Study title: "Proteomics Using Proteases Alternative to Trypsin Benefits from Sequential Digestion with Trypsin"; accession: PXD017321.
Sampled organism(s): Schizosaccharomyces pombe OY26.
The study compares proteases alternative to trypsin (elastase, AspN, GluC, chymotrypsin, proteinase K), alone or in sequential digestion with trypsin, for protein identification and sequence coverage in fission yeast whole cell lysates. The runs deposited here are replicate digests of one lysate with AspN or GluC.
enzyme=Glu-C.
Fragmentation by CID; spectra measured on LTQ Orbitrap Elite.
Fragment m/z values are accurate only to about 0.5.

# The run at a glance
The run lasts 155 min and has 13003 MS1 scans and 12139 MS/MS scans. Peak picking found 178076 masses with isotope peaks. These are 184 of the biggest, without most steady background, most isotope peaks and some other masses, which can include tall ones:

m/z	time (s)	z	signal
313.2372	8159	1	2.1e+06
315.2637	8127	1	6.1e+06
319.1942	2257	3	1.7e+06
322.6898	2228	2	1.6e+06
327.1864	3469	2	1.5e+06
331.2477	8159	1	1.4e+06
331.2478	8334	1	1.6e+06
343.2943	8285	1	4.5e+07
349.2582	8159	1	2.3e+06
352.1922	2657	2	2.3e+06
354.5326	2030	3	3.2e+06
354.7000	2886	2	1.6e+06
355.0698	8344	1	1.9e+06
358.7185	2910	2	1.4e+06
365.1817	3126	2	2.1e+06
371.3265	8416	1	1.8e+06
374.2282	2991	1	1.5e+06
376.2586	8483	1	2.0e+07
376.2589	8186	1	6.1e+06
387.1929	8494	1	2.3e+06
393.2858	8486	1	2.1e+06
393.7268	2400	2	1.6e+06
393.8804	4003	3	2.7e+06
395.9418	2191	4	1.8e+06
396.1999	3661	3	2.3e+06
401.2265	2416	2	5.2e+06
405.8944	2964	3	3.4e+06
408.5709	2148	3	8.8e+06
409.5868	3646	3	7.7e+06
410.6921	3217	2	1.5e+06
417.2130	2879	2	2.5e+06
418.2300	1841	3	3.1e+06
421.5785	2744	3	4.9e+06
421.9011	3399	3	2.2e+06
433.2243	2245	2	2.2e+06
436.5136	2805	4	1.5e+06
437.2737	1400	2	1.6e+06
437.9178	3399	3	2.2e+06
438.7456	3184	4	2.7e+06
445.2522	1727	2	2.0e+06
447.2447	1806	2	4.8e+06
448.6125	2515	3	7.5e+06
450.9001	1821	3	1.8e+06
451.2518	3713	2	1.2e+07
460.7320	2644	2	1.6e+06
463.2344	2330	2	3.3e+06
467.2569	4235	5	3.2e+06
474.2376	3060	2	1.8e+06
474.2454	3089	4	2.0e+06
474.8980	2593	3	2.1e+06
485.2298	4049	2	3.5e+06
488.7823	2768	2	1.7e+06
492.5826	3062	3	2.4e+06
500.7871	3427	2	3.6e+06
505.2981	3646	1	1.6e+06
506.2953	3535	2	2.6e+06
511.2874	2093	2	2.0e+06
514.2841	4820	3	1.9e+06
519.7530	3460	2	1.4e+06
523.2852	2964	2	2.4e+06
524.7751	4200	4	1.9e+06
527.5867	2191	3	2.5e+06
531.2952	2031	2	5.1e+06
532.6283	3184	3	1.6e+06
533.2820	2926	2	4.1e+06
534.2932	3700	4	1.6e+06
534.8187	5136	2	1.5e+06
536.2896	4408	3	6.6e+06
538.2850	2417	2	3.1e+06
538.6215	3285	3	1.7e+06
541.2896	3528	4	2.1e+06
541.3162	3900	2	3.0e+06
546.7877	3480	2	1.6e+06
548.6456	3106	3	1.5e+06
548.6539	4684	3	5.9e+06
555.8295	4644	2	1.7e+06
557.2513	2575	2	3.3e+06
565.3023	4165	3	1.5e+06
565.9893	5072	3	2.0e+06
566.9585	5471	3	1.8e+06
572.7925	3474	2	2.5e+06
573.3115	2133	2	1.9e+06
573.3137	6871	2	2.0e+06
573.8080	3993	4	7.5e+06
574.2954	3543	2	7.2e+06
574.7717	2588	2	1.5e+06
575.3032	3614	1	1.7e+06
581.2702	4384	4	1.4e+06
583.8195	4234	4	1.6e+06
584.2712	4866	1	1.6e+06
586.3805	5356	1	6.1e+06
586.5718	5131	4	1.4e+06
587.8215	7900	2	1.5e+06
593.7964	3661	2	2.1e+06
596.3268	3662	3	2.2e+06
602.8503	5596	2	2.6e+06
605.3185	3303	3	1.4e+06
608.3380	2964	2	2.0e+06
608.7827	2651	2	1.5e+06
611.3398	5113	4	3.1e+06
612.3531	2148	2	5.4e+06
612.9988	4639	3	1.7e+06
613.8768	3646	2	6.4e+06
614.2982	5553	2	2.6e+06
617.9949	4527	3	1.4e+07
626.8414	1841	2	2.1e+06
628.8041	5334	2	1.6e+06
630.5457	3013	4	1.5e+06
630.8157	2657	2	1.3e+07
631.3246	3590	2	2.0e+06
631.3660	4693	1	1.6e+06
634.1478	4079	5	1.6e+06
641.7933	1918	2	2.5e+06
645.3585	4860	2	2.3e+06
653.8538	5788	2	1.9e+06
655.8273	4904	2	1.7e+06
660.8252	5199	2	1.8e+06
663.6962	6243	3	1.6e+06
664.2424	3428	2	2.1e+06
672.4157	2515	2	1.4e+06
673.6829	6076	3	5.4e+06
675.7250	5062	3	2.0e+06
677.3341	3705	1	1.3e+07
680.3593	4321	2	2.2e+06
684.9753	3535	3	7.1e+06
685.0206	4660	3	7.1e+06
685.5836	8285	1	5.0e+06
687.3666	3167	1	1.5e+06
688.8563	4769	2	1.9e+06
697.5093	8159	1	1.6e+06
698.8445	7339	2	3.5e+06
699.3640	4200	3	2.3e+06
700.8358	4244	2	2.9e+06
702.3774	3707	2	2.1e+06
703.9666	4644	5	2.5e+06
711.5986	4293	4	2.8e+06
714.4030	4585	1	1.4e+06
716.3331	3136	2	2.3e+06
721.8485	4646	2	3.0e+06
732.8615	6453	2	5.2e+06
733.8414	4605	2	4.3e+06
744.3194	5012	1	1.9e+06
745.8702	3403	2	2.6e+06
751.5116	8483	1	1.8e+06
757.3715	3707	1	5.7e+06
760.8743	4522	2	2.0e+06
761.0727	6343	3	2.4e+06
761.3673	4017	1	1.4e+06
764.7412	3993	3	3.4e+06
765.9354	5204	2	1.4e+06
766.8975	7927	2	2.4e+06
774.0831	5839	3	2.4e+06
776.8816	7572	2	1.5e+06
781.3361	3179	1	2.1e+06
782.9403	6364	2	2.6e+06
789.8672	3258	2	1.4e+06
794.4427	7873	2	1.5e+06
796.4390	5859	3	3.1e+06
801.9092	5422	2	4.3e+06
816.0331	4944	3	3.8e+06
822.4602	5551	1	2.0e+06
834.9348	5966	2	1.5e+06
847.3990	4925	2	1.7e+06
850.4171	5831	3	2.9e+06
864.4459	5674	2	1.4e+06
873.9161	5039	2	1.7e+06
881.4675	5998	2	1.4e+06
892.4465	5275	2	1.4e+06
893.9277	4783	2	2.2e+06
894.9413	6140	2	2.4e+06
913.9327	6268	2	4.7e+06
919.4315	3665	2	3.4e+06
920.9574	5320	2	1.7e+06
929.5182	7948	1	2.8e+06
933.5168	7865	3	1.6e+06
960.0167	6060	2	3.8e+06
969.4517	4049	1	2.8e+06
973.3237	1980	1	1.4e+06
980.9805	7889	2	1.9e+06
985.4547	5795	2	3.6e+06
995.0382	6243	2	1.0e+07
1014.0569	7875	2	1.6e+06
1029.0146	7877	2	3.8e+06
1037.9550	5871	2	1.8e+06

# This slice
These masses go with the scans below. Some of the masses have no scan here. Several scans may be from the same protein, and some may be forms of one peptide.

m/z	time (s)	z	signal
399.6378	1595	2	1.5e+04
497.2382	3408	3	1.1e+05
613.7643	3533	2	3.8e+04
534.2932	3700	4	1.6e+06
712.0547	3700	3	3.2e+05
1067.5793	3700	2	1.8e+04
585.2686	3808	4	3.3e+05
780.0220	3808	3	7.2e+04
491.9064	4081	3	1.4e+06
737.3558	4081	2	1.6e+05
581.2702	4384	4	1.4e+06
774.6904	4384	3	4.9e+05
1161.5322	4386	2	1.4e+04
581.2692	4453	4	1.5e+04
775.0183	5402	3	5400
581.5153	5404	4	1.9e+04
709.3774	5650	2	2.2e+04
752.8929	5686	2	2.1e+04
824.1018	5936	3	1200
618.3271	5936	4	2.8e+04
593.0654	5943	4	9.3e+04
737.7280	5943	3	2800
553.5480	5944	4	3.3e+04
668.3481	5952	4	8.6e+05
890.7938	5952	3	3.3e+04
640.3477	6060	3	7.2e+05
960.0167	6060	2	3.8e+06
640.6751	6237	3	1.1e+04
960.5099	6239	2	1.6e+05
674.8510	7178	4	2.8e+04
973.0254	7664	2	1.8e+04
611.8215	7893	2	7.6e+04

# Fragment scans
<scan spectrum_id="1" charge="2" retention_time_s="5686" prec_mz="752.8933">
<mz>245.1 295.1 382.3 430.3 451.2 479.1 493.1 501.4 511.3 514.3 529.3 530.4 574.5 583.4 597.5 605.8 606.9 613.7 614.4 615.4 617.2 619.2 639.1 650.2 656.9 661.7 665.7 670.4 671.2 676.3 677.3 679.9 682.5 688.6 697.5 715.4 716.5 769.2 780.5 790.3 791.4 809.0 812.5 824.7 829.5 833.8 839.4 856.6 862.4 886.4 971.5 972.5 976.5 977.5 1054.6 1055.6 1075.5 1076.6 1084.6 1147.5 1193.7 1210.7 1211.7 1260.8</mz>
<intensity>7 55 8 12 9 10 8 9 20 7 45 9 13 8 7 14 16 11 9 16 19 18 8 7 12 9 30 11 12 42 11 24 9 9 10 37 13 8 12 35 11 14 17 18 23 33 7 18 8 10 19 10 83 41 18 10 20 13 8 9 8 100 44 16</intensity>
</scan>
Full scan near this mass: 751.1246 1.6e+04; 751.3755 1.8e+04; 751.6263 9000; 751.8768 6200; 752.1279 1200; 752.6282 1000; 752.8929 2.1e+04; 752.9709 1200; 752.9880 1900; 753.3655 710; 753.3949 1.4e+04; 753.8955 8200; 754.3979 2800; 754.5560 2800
Peaks accounted for:
295.1 → y2
451.2 → y4
619.2 → y6
676.3 → y7
790.3 → y8
976.5 → y9
1075.5 → y10
430.3 → b4
529.3 → b5
715.4 → b6
829.5 → b7
886.4 → b8
1054.6 → b10
1210.7 → b12
605.8 → b12²⁺
511.3 → b5-H2O
697.5 → b6-H2O
812.5 → b7-NH3
1193.7 → b12-NH3
530.4 → b5 isotope
677.3 → y7 isotope
716.5 → b6 isotope
791.4 → y8 isotope
977.5 → y9 isotope
1055.6 → b10 isotope
1076.6 → y10 isotope
1211.7 → b12 isotope
Possible sequences:
1. SKTIVWNGPAGVFE	almost certain

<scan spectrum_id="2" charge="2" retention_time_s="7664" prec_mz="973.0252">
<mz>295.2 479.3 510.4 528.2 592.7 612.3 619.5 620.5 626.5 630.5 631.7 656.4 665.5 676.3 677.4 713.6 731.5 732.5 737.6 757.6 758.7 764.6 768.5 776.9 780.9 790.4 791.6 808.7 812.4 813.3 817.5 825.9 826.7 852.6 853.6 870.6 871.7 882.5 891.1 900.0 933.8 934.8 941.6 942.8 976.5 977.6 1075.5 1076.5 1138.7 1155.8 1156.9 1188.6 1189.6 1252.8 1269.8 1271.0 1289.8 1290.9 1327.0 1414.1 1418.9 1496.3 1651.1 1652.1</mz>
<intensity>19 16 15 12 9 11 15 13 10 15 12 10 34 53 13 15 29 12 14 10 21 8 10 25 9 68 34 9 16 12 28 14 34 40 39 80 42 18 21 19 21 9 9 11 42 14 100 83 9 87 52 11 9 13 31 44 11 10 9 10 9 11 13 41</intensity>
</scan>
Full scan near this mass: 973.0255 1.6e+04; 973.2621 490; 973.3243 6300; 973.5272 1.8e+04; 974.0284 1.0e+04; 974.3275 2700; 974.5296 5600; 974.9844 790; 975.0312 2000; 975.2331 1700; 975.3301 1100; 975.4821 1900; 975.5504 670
Compared with scan 1, the neutral mass is about 440.26 Da heavier. Recurring here: that scan's y2, y6, y7, y8, y9 and y10. Moved by the same mass: scan 1's b4 to 870.6 (b8 here), b6 to 1155.8 (b10 here), b7 to 1269.8 (b11 here), b12 to 1651.1 (b16 here).
Peaks accounted for:
295.2 → y2
619.5 → y6
676.3 → y7
790.4 → y8
976.5 → y9
1075.5 → y10
1188.6 → y11
1289.8 → y12
528.2 → b5
656.4 → b6
757.6 → b7
870.6 → b8
1155.8 → b10
1269.8 → b11
1651.1 → b16
510.4 → b5-H2O
852.6 → b8-H2O
1138.7 → b10-NH3
1252.8 → b11-NH3
677.4 → y7 isotope
791.6 → y8 isotope
871.7 → b8 isotope
977.6 → y9 isotope
1076.5 → y10 isotope
1156.9 → b10 isotope
1189.6 → y11 isotope
1290.9 → y12 isotope
Possible sequences:
1. [+26.0157]-VITTSKTIVWNGPAGVFE	more likely than not

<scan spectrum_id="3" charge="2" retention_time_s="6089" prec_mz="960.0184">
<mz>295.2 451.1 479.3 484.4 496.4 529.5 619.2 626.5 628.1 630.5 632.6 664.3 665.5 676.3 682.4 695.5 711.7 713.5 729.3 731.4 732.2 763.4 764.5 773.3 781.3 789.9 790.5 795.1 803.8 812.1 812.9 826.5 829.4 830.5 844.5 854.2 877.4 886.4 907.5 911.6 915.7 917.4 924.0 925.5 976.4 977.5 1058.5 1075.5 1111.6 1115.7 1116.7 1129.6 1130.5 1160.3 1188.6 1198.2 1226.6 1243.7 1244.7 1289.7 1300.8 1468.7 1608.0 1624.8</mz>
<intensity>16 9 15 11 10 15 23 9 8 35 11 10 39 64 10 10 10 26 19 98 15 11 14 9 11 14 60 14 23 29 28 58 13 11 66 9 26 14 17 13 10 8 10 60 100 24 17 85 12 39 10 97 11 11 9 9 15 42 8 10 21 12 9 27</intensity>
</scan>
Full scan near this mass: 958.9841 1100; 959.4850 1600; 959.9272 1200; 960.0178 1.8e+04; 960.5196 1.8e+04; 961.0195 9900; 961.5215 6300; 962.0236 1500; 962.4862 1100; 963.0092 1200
Compared with scan 1, the neutral mass is about 414.25 Da heavier. Shared peaks include that scan's y2, y4, y6, y7, y8, y9 and y10. Moved by the same mass: that scan's b4 to 844.5 (b8 here), b6 to 1129.6 (b10 here), b7 to 1243.7 (b11 here), b8 to 1300.8 (b12 here), b10 to 1468.7 (b14 here).
Peaks accounted for:
295.2 → y2
451.1 → y4
619.2 → y6
676.3 → y7
790.5 → y8
976.4 → y9
1075.5 → y10
1188.6 → y11
1289.7 → y12
630.5 → b6
731.4 → b7
844.5 → b8
1129.6 → b10
1243.7 → b11
1300.8 → b12
1468.7 → b14
763.4 → b15²⁺
1624.8 → b16
886.4 → b17²⁺
773.3 → y8-NH3
826.5 → b8-H2O
925.5 → b9-H2O
1111.6 → b10-H2O
1226.6 → b11-NH3
977.5 → y9 isotope
1130.5 → b10 isotope
1244.7 → b11 isotope
Possible sequences:
1. VITTSKTIVWNGPAGVFE	almost certain

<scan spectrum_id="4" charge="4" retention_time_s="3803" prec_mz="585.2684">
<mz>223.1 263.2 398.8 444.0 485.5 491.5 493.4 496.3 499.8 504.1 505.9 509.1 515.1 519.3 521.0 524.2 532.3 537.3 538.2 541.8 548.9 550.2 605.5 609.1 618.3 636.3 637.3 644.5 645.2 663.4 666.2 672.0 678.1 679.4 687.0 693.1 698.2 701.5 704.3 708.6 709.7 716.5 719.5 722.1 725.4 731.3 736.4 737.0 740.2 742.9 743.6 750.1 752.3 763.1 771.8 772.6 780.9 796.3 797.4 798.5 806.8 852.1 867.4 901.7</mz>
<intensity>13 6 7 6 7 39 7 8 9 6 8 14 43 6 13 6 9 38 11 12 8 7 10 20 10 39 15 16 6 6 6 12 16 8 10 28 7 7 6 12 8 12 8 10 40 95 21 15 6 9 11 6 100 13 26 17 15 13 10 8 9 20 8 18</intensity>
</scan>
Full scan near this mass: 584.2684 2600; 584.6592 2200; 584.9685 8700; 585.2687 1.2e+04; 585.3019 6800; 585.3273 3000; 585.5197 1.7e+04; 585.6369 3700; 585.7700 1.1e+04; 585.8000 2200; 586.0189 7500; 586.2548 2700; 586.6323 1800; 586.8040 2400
Peaks accounted for:
537.3 → y4
636.3 → y5
796.3 → y6
398.8 → y6²⁺
867.4 → y7
263.2 → b2
524.2 → b4
548.9 → b10²⁺
736.4 → b13²⁺
491.5 → b13³⁺
771.8 → b14²⁺
515.1 → b14³⁺
852.1 → b15²⁺
901.7 → b16²⁺
519.3 → y4-H2O
618.3 → y5-H2O
731.3 → y19³⁺ or b19³⁺
538.2 → y4 isotope
637.3 → y5 isotope
Possible sequences:
1. FDNFAKGTKSM[+15.9949]LDAC[+57.0215]VKTC[+57.0215]E	almost certain

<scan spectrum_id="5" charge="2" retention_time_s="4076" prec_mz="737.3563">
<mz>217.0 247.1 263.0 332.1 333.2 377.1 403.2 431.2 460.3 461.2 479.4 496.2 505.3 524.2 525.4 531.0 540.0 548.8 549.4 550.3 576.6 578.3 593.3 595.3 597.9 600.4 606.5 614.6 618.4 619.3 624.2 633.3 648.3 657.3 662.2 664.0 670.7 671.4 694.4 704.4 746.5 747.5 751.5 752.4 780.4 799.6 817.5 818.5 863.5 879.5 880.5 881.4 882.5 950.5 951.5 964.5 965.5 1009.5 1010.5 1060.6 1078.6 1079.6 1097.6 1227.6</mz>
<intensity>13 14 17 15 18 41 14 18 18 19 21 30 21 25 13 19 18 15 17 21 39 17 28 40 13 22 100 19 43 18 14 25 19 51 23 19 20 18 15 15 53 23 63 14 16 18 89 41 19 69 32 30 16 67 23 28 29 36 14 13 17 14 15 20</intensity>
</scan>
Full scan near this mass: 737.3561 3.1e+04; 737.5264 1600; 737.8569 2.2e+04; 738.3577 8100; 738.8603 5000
Peaks accounted for:
247.1 → y2
593.3 → y5
694.4 → y6
751.5 → y7
879.5 → y8
950.5 → y9
1097.6 → y10
549.4 → y10²⁺
606.5 → y11²⁺
664.0 → y12²⁺
263.0 → b2
377.1 → b3
524.2 → b4
595.3 → b5
780.4 → b7
1009.5 → b9
1227.6 → b11
578.3 → b5-NH3
863.5 → b8-H2O
1078.6 → b10-H2O
496.2 → a4
752.4 → y7 isotope
880.5 → y8 isotope
951.5 → y9 isotope
1010.5 → b9 isotope
1079.6 → b10-H2O isotope
Possible sequences:
1. FDNFAKGTKSMLD	almost certain

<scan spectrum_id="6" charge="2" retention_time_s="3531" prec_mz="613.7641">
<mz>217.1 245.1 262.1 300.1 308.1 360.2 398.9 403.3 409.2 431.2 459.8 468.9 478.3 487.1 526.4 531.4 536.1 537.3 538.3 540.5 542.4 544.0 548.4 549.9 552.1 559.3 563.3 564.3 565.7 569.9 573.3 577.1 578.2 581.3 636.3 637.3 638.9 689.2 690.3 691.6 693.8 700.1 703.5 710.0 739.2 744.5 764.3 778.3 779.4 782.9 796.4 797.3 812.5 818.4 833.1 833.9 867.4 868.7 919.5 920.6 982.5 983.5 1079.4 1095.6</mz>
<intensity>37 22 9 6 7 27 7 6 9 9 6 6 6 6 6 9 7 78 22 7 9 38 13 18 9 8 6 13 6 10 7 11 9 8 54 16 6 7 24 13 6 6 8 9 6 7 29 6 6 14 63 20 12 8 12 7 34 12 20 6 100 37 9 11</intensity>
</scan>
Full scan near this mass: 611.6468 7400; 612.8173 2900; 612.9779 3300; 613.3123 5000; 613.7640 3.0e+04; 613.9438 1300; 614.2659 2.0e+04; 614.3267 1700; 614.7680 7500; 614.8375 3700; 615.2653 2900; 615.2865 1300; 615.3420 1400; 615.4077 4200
Compared with scan 4, the neutral mass is about 1111.53 Da lighter. Shared peaks include scan 4's y4, y5, y6, y6²⁺ and y7.
Peaks accounted for:
308.1 → y2
409.2 → y3
537.3 → y4
636.3 → y5
796.4 → y6
398.9 → y6²⁺
867.4 → y7
982.5 → y8
1095.6 → y9
548.4 → y9²⁺
245.1 → b2
360.2 → b3
431.2 → b4
690.3 → b6
818.4 → b7
919.5 → b8
1079.4 → b9
778.3 → y6-H2O
779.4 → y6-NH3
573.3 → b5-H2O
217.1 → a2
403.3 → a4
563.3 → a5
538.3 → y4 isotope
637.3 → y5 isotope
797.3 → y6 isotope
920.6 → b8 isotope
983.5 → y8 isotope
Possible sequences:
1. MLDAC[+57.0215]VKTC[+57.0215]E	almost certain

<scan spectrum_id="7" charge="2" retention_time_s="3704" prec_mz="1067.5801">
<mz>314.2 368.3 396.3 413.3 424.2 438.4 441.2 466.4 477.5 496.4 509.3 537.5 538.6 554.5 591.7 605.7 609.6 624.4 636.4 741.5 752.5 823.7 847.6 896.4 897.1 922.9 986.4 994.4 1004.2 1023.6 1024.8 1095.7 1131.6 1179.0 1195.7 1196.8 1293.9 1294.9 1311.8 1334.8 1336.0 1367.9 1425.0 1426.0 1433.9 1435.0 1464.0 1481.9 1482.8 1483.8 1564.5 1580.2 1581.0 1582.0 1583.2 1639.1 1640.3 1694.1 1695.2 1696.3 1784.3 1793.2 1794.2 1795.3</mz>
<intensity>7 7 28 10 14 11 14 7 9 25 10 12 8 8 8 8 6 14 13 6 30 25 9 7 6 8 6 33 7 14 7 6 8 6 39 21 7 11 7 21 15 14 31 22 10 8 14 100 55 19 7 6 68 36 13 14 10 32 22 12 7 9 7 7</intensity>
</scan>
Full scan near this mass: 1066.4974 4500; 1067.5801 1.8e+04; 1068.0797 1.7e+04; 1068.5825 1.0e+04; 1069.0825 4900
Peaks accounted for:
496.4 → y4
624.4 → y5
752.5 → y6
823.7 → y7
922.9 → y8
1195.7 → y11
1367.9 → y13
1425.0 → y14
1481.9 → y15
741.5 → y15²⁺
1581.0 → y16
1694.1 → y17
847.6 → y17²⁺
1793.2 → y18
897.1 → y18²⁺
441.2 → b5
554.5 → b6
1311.8 → b15
1639.1 → b18
994.4 → b21²⁺
1179.0 → y11-NH3
1464.0 → y15-H2O
424.2 → b5-NH3
537.5 → b6-NH3
636.4 → b7-NH3
1294.9 → b15-NH3
314.2 → a4
413.3 → a5
1023.6 → y9 or b12-NH3
1196.8 → y11 isotope
1426.0 → y14 isotope
1482.8 → y15 isotope
1582.0 → y16 isotope
1695.2 → y17 isotope
1794.2 → y18 isotope
Possible sequences:
1. AGNVVIVGGGDTATVAKKYGKE	almost certain

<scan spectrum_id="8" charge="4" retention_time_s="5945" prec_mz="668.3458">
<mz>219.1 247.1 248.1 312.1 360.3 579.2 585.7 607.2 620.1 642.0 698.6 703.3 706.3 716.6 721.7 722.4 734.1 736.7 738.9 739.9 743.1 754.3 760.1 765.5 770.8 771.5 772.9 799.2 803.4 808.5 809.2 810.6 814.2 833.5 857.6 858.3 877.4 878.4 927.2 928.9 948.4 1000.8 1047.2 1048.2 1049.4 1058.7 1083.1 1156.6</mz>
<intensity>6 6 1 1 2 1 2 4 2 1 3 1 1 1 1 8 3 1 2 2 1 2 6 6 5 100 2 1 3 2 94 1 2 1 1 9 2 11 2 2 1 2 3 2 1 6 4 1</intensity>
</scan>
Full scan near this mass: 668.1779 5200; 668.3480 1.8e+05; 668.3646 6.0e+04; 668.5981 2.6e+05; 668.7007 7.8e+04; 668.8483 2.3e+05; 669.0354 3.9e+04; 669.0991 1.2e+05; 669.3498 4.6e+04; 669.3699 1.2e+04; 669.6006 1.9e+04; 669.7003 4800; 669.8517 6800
Peaks accounted for:
734.1 → y14²⁺
927.2 → y18²⁺
738.9 → y21³⁺
771.5 → y22³⁺
809.2 → y23³⁺
247.1 → b2
Possible sequences:
1. VFLPVDFVTADKFDKDAKVGSATAE	highly likely

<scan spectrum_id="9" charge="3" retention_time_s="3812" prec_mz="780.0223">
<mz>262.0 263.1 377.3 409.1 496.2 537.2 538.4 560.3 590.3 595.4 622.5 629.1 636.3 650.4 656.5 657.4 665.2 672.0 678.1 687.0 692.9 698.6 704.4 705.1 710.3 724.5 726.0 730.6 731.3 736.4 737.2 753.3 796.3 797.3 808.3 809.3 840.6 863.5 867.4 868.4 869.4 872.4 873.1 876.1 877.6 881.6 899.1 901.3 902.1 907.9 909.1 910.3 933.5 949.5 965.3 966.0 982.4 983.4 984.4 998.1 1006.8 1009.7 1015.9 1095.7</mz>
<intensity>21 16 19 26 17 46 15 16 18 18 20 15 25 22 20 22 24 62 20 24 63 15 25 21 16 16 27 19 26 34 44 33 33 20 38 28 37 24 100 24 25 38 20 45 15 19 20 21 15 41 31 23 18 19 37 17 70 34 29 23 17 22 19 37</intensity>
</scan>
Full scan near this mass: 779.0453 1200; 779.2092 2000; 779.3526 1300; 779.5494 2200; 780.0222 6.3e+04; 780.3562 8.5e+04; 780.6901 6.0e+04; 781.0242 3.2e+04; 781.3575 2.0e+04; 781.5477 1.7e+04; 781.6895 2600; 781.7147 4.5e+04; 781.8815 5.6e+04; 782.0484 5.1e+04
Same neutral mass as scan 4, in a different charge state and at about the same time. The peaks in common include that scan's b13²⁺, b16²⁺, y4, y5, y6 and y7.
Peaks accounted for:
409.1 → y3
537.2 → y4
636.3 → y5
796.3 → y6
867.4 → y7
982.4 → y8
665.2 → y11²⁺
808.3 → y14²⁺
872.4 → y15²⁺
907.9 → y16²⁺
692.9 → y18³⁺
1009.7 → b9
622.5 → b11²⁺
736.4 → b13²⁺
901.3 → b16²⁺
1015.9 → b18²⁺
496.2 → a4 or b9-H2O²⁺
731.3 → y19³⁺ or b19³⁺
965.3 → b17²⁺ or y8-NH3
538.4 → y4 isotope
797.3 → y6 isotope
868.4 → y7 isotope
983.4 → y8 isotope
Possible sequences:
1. FDNFAKGTKSM[+15.9949]LDAC[+57.0215]VKTC[+57.0215]E	almost certain

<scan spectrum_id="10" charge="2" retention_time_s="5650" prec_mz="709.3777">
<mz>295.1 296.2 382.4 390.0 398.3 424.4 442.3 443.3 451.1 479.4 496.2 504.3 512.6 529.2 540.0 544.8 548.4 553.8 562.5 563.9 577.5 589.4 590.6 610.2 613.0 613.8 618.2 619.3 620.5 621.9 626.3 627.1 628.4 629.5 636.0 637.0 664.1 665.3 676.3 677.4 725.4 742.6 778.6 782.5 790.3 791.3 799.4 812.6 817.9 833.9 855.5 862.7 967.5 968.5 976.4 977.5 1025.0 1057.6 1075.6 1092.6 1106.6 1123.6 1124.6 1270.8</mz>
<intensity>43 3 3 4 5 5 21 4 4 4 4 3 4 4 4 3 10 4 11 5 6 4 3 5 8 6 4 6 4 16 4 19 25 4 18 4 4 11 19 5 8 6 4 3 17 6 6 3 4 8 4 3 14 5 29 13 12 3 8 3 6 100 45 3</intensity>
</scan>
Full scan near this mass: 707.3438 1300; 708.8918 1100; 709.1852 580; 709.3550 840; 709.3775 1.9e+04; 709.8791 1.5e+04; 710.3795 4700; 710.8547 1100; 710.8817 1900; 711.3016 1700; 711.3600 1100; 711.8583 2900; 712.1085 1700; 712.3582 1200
Against scan 1, the neutral mass is about 87.03 Da lighter. Recurring here: scan 1's y2, y4, y6, y7, y8, y9 and y10. Shifted by that mass: scan 1's b5 to 442.3 (b4 here), b6 to 628.4 (b5 here), b8 to 799.4 (b7 here), b10 to 967.5 (b9 here), b12 to 1123.6 (b11 here).
Peaks accounted for:
295.1 → y2
451.1 → y4
619.3 → y6
676.3 → y7
790.3 → y8
976.4 → y9
1075.6 → y10
442.3 → b4
628.4 → b5
799.4 → b7
967.5 → b9
1123.6 → b11
562.5 → b11²⁺
636.0 → b12²⁺
725.4 → b6-NH3
782.5 → b7-NH3
1106.6 → b11-NH3
443.3 → b4 isotope
629.5 → b5 isotope
677.4 → y7 isotope
791.3 → y8 isotope
968.5 → b9 isotope
977.5 → y9 isotope
1124.6 → b11 isotope
Possible sequences:
1. KTIVWNGPAGVFE	almost certain

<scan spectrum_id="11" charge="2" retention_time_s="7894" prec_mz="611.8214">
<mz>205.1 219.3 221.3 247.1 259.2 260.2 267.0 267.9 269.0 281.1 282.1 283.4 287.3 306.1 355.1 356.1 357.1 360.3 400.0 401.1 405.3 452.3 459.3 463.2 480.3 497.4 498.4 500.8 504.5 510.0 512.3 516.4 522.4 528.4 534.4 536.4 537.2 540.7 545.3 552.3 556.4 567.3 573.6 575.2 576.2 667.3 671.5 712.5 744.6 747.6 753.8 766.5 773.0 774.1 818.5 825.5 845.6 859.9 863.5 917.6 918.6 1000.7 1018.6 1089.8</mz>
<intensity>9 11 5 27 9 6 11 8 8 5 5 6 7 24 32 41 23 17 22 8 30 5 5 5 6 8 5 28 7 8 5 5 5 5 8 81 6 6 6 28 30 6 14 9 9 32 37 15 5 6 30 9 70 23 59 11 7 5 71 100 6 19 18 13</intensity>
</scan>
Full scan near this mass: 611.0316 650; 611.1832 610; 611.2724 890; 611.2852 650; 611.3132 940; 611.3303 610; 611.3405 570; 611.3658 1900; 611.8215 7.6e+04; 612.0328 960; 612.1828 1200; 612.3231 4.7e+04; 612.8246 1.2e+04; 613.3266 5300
Peaks accounted for:
205.1 → y2
306.1 → y3
405.3 → y4
552.3 → y5
667.3 → y6
766.5 → y7
863.5 → y8
247.1 → b2
360.3 → b3
556.4 → b5
671.5 → b6
818.5 → b7
917.6 → b8
1018.6 → b9
1089.8 → b10
534.4 → y5-H2O
845.6 → y8-H2O
1000.7 → b9-H2O
219.3 → a2
528.4 → a5
918.6 → b8 isotope
Possible sequences:
1. VFLPVDFVTAD	almost certain

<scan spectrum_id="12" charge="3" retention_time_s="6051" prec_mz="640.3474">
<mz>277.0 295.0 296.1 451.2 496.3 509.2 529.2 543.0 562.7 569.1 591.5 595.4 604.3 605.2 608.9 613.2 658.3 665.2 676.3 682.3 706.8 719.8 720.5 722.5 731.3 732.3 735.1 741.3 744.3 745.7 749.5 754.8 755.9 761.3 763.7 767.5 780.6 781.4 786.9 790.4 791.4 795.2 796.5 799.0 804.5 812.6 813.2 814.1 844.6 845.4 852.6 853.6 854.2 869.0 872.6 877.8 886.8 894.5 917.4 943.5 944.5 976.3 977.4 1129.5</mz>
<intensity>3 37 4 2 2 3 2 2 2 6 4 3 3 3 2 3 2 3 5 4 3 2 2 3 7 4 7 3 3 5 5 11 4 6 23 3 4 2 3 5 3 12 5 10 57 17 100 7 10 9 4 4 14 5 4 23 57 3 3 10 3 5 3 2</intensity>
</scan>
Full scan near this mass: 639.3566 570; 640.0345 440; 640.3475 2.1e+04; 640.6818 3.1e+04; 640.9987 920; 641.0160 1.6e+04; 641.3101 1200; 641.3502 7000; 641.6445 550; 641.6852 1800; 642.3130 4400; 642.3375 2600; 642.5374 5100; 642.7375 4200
Same neutral mass as scan 3, in a different charge state. Shared peaks include scan 3's b10, b15²⁺, b17²⁺, y2, y4, y7, y8 and y9.
Peaks accounted for:
295.0 → y2
451.2 → y4
676.3 → y7
790.4 → y8
976.3 → y9
854.2 → y16²⁺
731.3 → b7
943.5 → b9
1129.5 → b10
763.7 → b15²⁺
813.2 → b16²⁺
886.8 → b17²⁺
277.0 → y2-H2O
658.3 → y7-H2O
754.8 → b15-H2O²⁺ or b15-NH3²⁺
844.6 → b8 or y16-H2O²⁺
877.8 → b17-H2O²⁺ or b17-NH3²⁺
791.4 → y8 isotope
944.5 → b9 isotope
977.4 → y9 isotope
Possible sequences:
1. VITTSKTIVWNGPAGVFE	almost certain

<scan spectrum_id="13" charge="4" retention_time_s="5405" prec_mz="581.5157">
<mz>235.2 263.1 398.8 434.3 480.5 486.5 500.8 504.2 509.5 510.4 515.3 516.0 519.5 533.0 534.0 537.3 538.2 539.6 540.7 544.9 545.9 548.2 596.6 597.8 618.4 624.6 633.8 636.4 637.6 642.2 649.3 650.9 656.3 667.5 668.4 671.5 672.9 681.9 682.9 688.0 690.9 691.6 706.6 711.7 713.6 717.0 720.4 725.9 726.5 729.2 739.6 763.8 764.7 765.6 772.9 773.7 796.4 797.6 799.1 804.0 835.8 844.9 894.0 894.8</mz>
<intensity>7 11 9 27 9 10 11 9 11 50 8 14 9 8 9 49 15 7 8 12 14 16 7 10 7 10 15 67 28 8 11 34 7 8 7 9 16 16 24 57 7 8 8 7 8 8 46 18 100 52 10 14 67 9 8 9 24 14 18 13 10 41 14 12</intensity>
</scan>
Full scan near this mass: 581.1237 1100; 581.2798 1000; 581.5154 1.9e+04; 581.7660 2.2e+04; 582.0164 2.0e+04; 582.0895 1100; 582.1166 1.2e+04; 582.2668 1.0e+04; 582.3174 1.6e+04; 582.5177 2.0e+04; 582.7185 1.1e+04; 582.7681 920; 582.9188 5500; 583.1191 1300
Relative to scan 4, the neutral mass is about 15.01 Da lighter. The peaks in common include scan 4's b2, y4, y5, y6 and y6²⁺. Shifted by that mass, divided by the ion's charge: that scan's b13²⁺ to 729.2, b14²⁺ to 764.7, b14³⁺ to 510.4, b16²⁺ to 894.0.
Peaks accounted for:
537.3 → y4
636.4 → y5
796.4 → y6
398.8 → y6²⁺
434.3 → y7²⁺
515.3 → y13³⁺
688.0 → y18³⁺
263.1 → b2
671.5 → b12²⁺
729.2 → b13²⁺
764.7 → b14²⁺
510.4 → b14³⁺
894.0 → b16²⁺
618.4 → y5-H2O
235.2 → a2
538.2 → y4 isotope
797.6 → y6 isotope
Possible sequences:
1. FDN[+0.9840]FAKGTKSMLDAC[+57.0215]VKTC[+57.0215]E	highly likely

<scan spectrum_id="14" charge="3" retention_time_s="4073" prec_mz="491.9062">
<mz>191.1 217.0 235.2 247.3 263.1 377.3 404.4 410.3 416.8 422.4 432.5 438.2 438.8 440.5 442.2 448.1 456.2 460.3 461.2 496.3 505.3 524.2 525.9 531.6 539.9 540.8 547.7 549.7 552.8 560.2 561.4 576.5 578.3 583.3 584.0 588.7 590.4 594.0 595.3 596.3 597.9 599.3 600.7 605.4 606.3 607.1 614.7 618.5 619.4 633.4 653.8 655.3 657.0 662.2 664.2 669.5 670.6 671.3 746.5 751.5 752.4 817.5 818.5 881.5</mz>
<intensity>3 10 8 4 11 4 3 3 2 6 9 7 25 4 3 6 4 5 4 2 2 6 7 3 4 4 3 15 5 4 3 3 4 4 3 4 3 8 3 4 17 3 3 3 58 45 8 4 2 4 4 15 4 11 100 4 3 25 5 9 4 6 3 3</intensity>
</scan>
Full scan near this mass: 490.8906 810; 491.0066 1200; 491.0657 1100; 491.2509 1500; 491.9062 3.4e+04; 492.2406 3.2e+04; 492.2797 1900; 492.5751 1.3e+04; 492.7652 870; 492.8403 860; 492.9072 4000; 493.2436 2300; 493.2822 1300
The same neutral mass as scan 5, at another charge and at about the same time. The peaks in common include that scan's b2, b4, b5, y2, y7, y10²⁺, y11²⁺ and y12²⁺.
Peaks accounted for:
247.3 → y2
751.5 → y7
549.7 → y10²⁺
606.3 → y11²⁺
664.2 → y12²⁺
263.1 → b2
524.2 → b4
595.3 → b5
881.5 → b8
432.5 → b8-H2O²⁺
235.2 → a2
655.3 → y12-NH3²⁺ or y12-H2O²⁺
662.2 → b12-H2O²⁺ or b12-NH3²⁺
752.4 → y7 isotope
Possible sequences:
1. FDNFAKGTKSMLD	almost certain

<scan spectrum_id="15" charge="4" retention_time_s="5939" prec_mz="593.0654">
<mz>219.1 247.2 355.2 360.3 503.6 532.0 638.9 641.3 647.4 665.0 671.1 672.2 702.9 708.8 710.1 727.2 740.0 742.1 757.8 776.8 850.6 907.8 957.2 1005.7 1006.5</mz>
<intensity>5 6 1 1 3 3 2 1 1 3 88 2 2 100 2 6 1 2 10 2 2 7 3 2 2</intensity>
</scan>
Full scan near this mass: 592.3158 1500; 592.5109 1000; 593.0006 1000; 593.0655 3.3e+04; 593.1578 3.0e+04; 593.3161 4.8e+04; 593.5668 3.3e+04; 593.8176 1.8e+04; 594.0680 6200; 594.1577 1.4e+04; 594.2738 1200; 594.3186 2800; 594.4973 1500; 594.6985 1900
Compared with scan 8, this peptide measures about 301.12 Da lighter. Recurring here: that scan's b2. Moved by the same mass, divided by the ion's charge: scan 8's y18²⁺ to 776.8 (y15²⁺ here), y22³⁺ to 671.1 (y19³⁺ here), y23³⁺ to 708.8 (y20³⁺ here).
Peaks accounted for:
647.4 → y7
727.2 → y14²⁺
776.8 → y15²⁺
907.8 → y17²⁺
957.2 → y18²⁺
1005.7 → y19²⁺
671.1 → y19³⁺
708.8 → y20³⁺
757.8 → y21³⁺
247.2 → b2
360.3 → b3
219.1 → a2
Possible sequences:
1. VFLPVDFVTADKFDKDAKVGSA	almost certain

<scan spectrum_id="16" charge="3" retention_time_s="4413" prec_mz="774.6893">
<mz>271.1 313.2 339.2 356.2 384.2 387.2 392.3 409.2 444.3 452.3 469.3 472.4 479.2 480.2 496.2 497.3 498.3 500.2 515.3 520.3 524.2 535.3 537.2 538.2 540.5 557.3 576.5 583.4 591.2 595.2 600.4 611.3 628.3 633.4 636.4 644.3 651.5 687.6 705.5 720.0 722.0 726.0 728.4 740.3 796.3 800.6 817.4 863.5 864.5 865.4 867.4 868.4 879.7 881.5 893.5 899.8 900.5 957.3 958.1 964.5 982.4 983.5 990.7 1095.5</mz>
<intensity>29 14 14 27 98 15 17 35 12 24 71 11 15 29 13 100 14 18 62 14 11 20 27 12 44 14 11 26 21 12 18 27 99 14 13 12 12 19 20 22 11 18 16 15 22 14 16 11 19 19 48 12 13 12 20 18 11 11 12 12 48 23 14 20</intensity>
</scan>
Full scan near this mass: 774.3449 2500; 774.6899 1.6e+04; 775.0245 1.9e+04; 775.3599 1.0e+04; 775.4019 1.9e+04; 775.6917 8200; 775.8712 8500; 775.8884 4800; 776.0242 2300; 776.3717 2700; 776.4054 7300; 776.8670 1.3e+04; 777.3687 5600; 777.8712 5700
Against scan 13, the neutral mass is about 0.99 Da lighter. Shared peaks include scan 13's b16²⁺, y4, y5, y6 and y13³⁺.
Peaks accounted for:
409.2 → y3
537.2 → y4
636.4 → y5
796.3 → y6
867.4 → y7
982.4 → y8
1095.5 → y9
515.3 → y13³⁺
800.6 → y14²⁺
524.2 → b4
595.2 → b5
881.5 → b8
728.4 → b13²⁺
893.5 → b16²⁺
863.5 → b8-H2O
726.0 → y19³⁺ or b19³⁺
864.5 → y15²⁺ or b8-NH3
538.2 → y4 isotope
868.4 → y7 isotope
983.5 → y8 isotope
Possible sequences:
1. FDNFAKGTKSMLDAC[+57.0215]VKTC[+57.0215]E	almost certain

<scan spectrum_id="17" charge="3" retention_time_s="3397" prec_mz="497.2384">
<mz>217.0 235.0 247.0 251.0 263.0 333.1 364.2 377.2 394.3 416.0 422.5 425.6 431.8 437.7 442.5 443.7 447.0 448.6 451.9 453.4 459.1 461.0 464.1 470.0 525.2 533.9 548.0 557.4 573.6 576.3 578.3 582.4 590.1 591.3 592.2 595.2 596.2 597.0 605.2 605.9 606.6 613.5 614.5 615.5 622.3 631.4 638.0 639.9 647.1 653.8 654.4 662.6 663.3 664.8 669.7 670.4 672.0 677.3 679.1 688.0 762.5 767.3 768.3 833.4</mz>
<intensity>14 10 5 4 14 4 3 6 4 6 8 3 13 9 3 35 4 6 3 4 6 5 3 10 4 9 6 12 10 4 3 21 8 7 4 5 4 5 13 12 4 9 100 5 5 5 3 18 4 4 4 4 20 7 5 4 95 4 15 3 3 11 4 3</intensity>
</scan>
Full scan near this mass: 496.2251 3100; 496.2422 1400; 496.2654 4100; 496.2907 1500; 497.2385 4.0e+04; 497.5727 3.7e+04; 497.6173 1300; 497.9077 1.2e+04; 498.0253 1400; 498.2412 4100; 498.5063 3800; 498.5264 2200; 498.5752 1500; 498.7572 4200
Relative to scan 5, the neutral mass is about 16.00 Da heavier. Recurring here: scan 5's b2, b3, b5 and y2. Moved by the same mass, divided by the ion's charge: that scan's y7 to 767.3, y10²⁺ to 557.4, y11²⁺ to 614.5, y12²⁺ to 672.0.
Peaks accounted for:
247.0 → y2
394.3 → y3
767.3 → y7
557.4 → y10²⁺
614.5 → y11²⁺
672.0 → y12²⁺
263.0 → b2
377.2 → b3
595.2 → b5
679.1 → b12²⁺
613.5 → b11-H2O²⁺
235.0 → a2
768.3 → y7 isotope
Possible sequences:
1. FDNFAKGTKSM[+15.9949]LD	almost certain

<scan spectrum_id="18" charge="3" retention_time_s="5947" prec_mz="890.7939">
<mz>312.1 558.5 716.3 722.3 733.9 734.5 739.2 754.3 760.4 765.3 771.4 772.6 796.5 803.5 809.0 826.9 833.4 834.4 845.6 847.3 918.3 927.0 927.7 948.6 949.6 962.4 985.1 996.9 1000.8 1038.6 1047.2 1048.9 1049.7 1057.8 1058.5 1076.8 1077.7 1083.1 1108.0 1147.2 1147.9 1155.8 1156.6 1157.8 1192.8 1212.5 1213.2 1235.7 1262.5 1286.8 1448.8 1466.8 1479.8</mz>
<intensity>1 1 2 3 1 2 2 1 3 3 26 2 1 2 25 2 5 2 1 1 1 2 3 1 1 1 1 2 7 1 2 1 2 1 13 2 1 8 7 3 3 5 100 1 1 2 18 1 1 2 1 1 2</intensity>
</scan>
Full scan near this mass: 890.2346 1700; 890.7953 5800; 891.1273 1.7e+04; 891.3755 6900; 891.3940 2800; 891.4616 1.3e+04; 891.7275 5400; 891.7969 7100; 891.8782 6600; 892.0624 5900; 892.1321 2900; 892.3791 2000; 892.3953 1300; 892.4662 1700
Compared with scan 15, the neutral mass is about 301.13 Da heavier. Moved by the same mass, divided by the ion's charge: scan 15's y18²⁺ to 1108.0 (y21²⁺ here), y19²⁺ to 1156.6 (y22²⁺ here), y19³⁺ to 771.4 (y22³⁺ here), y20³⁺ to 809.0 (y23³⁺ here).
Peaks accounted for:
833.4 → y9
1000.8 → y19²⁺
1108.0 → y21²⁺
1156.6 → y22²⁺
771.4 → y22³⁺
1212.5 → y23²⁺
809.0 → y23³⁺
1147.2 → y22-H2O²⁺
1058.5 → y11-H2O or y20²⁺
834.4 → y9 isotope
Possible sequences:
1. VFLPVDFVTADKFDKDAKVGSATAE	almost certain

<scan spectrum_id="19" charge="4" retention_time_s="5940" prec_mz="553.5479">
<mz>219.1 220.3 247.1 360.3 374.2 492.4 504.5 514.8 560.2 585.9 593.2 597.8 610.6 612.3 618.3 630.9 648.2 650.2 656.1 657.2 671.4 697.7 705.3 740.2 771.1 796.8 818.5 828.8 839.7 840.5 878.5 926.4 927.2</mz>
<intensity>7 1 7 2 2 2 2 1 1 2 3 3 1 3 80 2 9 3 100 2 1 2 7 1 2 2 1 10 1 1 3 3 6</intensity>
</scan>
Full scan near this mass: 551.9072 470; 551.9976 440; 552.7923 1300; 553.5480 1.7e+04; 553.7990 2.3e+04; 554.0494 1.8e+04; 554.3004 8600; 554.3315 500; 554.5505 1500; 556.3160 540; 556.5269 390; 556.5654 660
Against scan 15, the neutral mass is about 158.07 Da lighter. The two peak together, so the shorter may have broken off the longer in the ion source. The peaks in common include scan 15's b2. Moved by the same mass, divided by the ion's charge: that scan's y14²⁺ to 648.2 (y12²⁺ here), y15²⁺ to 697.7 (y13²⁺ here), y17²⁺ to 828.8 (y15²⁺ here), y19²⁺ to 926.4 (y17²⁺ here), y19³⁺ to 618.3 (y17³⁺ here).
Peaks accounted for:
597.8 → y11²⁺
648.2 → y12²⁺
697.7 → y13²⁺
828.8 → y15²⁺
926.4 → y17²⁺
618.3 → y17³⁺
656.1 → y18³⁺
247.1 → b2
219.1 → a2
Possible sequences:
1. VFLPVDFVTADKFDKDAKVG	almost certain

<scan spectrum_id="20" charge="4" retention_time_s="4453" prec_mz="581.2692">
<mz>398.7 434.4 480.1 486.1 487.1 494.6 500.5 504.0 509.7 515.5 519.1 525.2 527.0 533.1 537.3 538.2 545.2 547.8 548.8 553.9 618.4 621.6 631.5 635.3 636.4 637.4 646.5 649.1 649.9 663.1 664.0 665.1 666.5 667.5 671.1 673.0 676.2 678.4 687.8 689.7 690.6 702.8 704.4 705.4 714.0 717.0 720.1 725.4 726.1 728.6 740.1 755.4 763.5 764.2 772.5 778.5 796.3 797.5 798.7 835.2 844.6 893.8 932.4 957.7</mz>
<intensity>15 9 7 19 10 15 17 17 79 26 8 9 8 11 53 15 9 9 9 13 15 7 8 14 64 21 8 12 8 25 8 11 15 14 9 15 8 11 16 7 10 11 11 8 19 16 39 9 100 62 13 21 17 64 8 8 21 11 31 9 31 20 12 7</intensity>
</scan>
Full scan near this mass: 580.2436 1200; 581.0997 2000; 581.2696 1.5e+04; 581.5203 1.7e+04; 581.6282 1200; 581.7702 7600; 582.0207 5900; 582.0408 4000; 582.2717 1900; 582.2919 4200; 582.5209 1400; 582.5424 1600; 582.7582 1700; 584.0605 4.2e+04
The same neutral mass as scan 16, in a different charge state. Shared peaks include that scan's b13²⁺, b16²⁺, y4, y5 and y6.
Peaks accounted for:
537.3 → y4
636.4 → y5
796.3 → y6
671.1 → b12²⁺
728.6 → b13²⁺
764.2 → b14²⁺
509.7 → b14³⁺
893.8 → b16²⁺
957.7 → b17²⁺
519.1 → y4-H2O
726.1 → y19³⁺ or b19³⁺
538.2 → y4 isotope
637.4 → y5 isotope
797.5 → y6 isotope
Possible sequences:
1. FDNFAKGTKSMLDAC[+57.0215]VKTC[+57.0215]E	almost certain

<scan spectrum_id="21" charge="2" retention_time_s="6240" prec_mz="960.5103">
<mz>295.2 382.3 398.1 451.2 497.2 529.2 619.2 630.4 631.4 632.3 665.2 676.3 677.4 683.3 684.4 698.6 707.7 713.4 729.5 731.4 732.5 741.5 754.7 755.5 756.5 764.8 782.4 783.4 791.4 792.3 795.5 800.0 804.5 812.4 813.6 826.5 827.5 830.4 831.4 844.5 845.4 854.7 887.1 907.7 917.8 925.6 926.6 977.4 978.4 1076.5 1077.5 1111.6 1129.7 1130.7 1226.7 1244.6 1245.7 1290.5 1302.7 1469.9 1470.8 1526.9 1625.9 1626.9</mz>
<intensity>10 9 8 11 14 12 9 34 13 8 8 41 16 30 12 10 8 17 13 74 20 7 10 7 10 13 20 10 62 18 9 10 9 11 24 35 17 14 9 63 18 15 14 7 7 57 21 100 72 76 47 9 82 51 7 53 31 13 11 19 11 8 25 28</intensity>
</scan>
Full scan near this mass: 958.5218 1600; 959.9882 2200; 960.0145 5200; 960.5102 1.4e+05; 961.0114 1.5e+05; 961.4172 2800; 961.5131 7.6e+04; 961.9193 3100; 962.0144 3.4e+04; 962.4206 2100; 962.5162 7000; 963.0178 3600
Relative to scan 3, the neutral mass is about 0.98 Da heavier. Shared peaks include scan 3's b6, b7, b8, b10, y2, y4, y6 and y7.
Peaks accounted for:
295.2 → y2
451.2 → y4
619.2 → y6
676.3 → y7
791.4 → y8
977.4 → y9
1076.5 → y10
1290.5 → y12
854.7 → y16²⁺
630.4 → b6
731.4 → b7
844.5 → b8
1129.7 → b10
1244.6 → b11
1469.9 → b14
1526.9 → b15
1625.9 → b16
813.6 → b16²⁺
887.1 → b17²⁺
713.4 → b7-H2O
826.5 → b8-H2O
925.6 → b9-H2O
1111.6 → b10-H2O
1226.7 → b11-H2O
631.4 → b6 isotope
677.4 → y7 isotope
732.5 → b7 isotope
792.3 → y8 isotope
845.4 → b8 isotope
978.4 → y9 isotope
1077.5 → y10 isotope
1130.7 → b10 isotope
1245.7 → b11 isotope
1470.8 → b14 isotope
1626.9 → b16 isotope
Possible sequences:
1. VITTSKTIVWN[+0.9840]GPAGVFE	almost certain

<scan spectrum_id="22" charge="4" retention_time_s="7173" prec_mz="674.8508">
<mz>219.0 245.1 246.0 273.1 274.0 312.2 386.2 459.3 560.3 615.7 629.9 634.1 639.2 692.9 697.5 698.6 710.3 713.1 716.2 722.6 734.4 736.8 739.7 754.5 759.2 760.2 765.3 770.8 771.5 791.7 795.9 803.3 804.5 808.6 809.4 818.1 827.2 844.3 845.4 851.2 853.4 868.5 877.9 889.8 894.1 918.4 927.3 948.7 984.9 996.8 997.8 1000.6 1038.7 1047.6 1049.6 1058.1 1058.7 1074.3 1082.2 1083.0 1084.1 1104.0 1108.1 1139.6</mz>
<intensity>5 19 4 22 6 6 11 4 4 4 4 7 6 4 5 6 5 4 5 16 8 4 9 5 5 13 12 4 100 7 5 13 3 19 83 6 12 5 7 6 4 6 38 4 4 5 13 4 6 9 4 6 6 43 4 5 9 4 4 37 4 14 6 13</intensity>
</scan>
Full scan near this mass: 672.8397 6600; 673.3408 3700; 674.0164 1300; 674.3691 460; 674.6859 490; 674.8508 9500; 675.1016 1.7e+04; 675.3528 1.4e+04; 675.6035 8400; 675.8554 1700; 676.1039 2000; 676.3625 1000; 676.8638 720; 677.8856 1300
Peaks accounted for:
219.0 → y2
634.1 → y7
827.2 → y16²⁺
877.9 → y17²⁺
927.3 → y18²⁺
1000.6 → y19²⁺
1058.1 → y20²⁺
771.5 → y22³⁺
273.1 → b2
386.2 → b3
697.5 → b6
844.3 → b7
245.1 → a2
Possible sequences:
1. [+26.0157]-VFLPVDFVTADKFDKDAKVGSATAE	less likely

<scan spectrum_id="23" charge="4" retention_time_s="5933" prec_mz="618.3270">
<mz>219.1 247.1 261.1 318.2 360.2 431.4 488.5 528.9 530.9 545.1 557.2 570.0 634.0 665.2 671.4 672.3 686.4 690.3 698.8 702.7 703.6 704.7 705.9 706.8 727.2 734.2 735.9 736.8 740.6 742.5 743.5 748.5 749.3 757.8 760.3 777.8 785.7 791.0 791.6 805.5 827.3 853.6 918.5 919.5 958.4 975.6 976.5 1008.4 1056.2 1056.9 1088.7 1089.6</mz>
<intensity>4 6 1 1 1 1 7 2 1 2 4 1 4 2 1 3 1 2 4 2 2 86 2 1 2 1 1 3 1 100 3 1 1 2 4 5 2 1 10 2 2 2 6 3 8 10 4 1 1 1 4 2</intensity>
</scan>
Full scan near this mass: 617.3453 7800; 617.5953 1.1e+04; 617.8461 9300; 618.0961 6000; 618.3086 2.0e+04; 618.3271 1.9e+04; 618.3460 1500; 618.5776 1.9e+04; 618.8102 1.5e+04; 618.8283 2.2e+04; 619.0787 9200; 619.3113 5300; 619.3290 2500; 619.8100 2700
Relative to scan 15, this peptide measures about 101.05 Da heavier. Recurring here: that scan's b2. Shifted by that mass, divided by the ion's charge: scan 15's y19³⁺ to 704.7 (y20³⁺ here), y20³⁺ to 742.5 (y21³⁺ here).
Peaks accounted for:
634.0 → y12²⁺
672.3 → y19³⁺
704.7 → y20³⁺
742.5 → y21³⁺
247.1 → b2
219.1 → a2
Possible sequences:
1. VFLPVDFVTADKFDKDAKVGSAT	almost certain

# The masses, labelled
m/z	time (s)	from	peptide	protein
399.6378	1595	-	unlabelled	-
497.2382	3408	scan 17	FDNFAKGTKSM[+15.9949]LD	pgk1
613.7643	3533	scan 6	MLDAC[+57.0215]VKTC[+57.0215]E	pgk1
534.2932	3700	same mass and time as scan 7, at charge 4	AGNVVIVGGGDTATVAKKYGKE	pgk1
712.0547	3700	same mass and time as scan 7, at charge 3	AGNVVIVGGGDTATVAKKYGKE	pgk1
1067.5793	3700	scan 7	AGNVVIVGGGDTATVAKKYGKE	pgk1
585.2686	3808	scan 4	FDNFAKGTKSM[+15.9949]LDAC[+57.0215]VKTC[+57.0215]E	pgk1
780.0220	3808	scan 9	FDNFAKGTKSM[+15.9949]LDAC[+57.0215]VKTC[+57.0215]E	pgk1
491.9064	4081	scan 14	FDNFAKGTKSMLD	pgk1
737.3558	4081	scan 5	FDNFAKGTKSMLD	pgk1
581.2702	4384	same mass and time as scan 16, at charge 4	FDNFAKGTKSMLDAC[+57.0215]VKTC[+57.0215]E	pgk1
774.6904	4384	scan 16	FDNFAKGTKSMLDAC[+57.0215]VKTC[+57.0215]E	pgk1
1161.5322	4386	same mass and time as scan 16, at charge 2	FDNFAKGTKSMLDAC[+57.0215]VKTC[+57.0215]E	pgk1
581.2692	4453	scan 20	FDNFAKGTKSMLDAC[+57.0215]VKTC[+57.0215]E	pgk1
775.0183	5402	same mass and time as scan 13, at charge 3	FDN[+0.9840]FAKGTKSMLDAC[+57.0215]VKTC[+57.0215]E	pgk1
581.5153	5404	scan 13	FDN[+0.9840]FAKGTKSMLDAC[+57.0215]VKTC[+57.0215]E	pgk1
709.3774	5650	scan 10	KTIVWNGPAGVFE	pgk1
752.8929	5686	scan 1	SKTIVWNGPAGVFE	pgk1
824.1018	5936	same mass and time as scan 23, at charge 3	VFLPVDFVTADKFDKDAKVGSAT	pgk1
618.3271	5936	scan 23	VFLPVDFVTADKFDKDAKVGSAT	pgk1
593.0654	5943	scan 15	VFLPVDFVTADKFDKDAKVGSA	pgk1
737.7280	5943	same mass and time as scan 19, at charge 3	VFLPVDFVTADKFDKDAKVG	pgk1
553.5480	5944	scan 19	VFLPVDFVTADKFDKDAKVG	pgk1
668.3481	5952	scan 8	VFLPVDFVTADKFDKDAKVGSATAE	pgk1
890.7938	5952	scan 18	VFLPVDFVTADKFDKDAKVGSATAE	pgk1
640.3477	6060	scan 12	VITTSKTIVWNGPAGVFE	pgk1
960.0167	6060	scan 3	VITTSKTIVWNGPAGVFE	pgk1
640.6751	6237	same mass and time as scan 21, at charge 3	VITTSKTIVWN[+0.9840]GPAGVFE	pgk1
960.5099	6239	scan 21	VITTSKTIVWN[+0.9840]GPAGVFE	pgk1
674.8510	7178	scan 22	[+26.0157]-VFLPVDFVTADKFDKDAKVGSATAE (only a guess)	pgk1, if the peptide is right
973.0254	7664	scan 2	[+26.0157]-VITTSKTIVWNGPAGVFE (uncertain)	pgk1, if the peptide is right
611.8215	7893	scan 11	VFLPVDFVTAD	pgk1

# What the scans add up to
- Scans 1, 3, 4, 5, 6, 7, 8, 9, 10, 11, 12, 13, 14, 15, 16, 17, 18, 19, 20, 21 and 23: 12 peptides of Phosphoglycerate kinase (pgk1, O60101). These scans cover residues 277-301 and 324-383 of its 414 residues. Scans 2 and 22 may belong here too.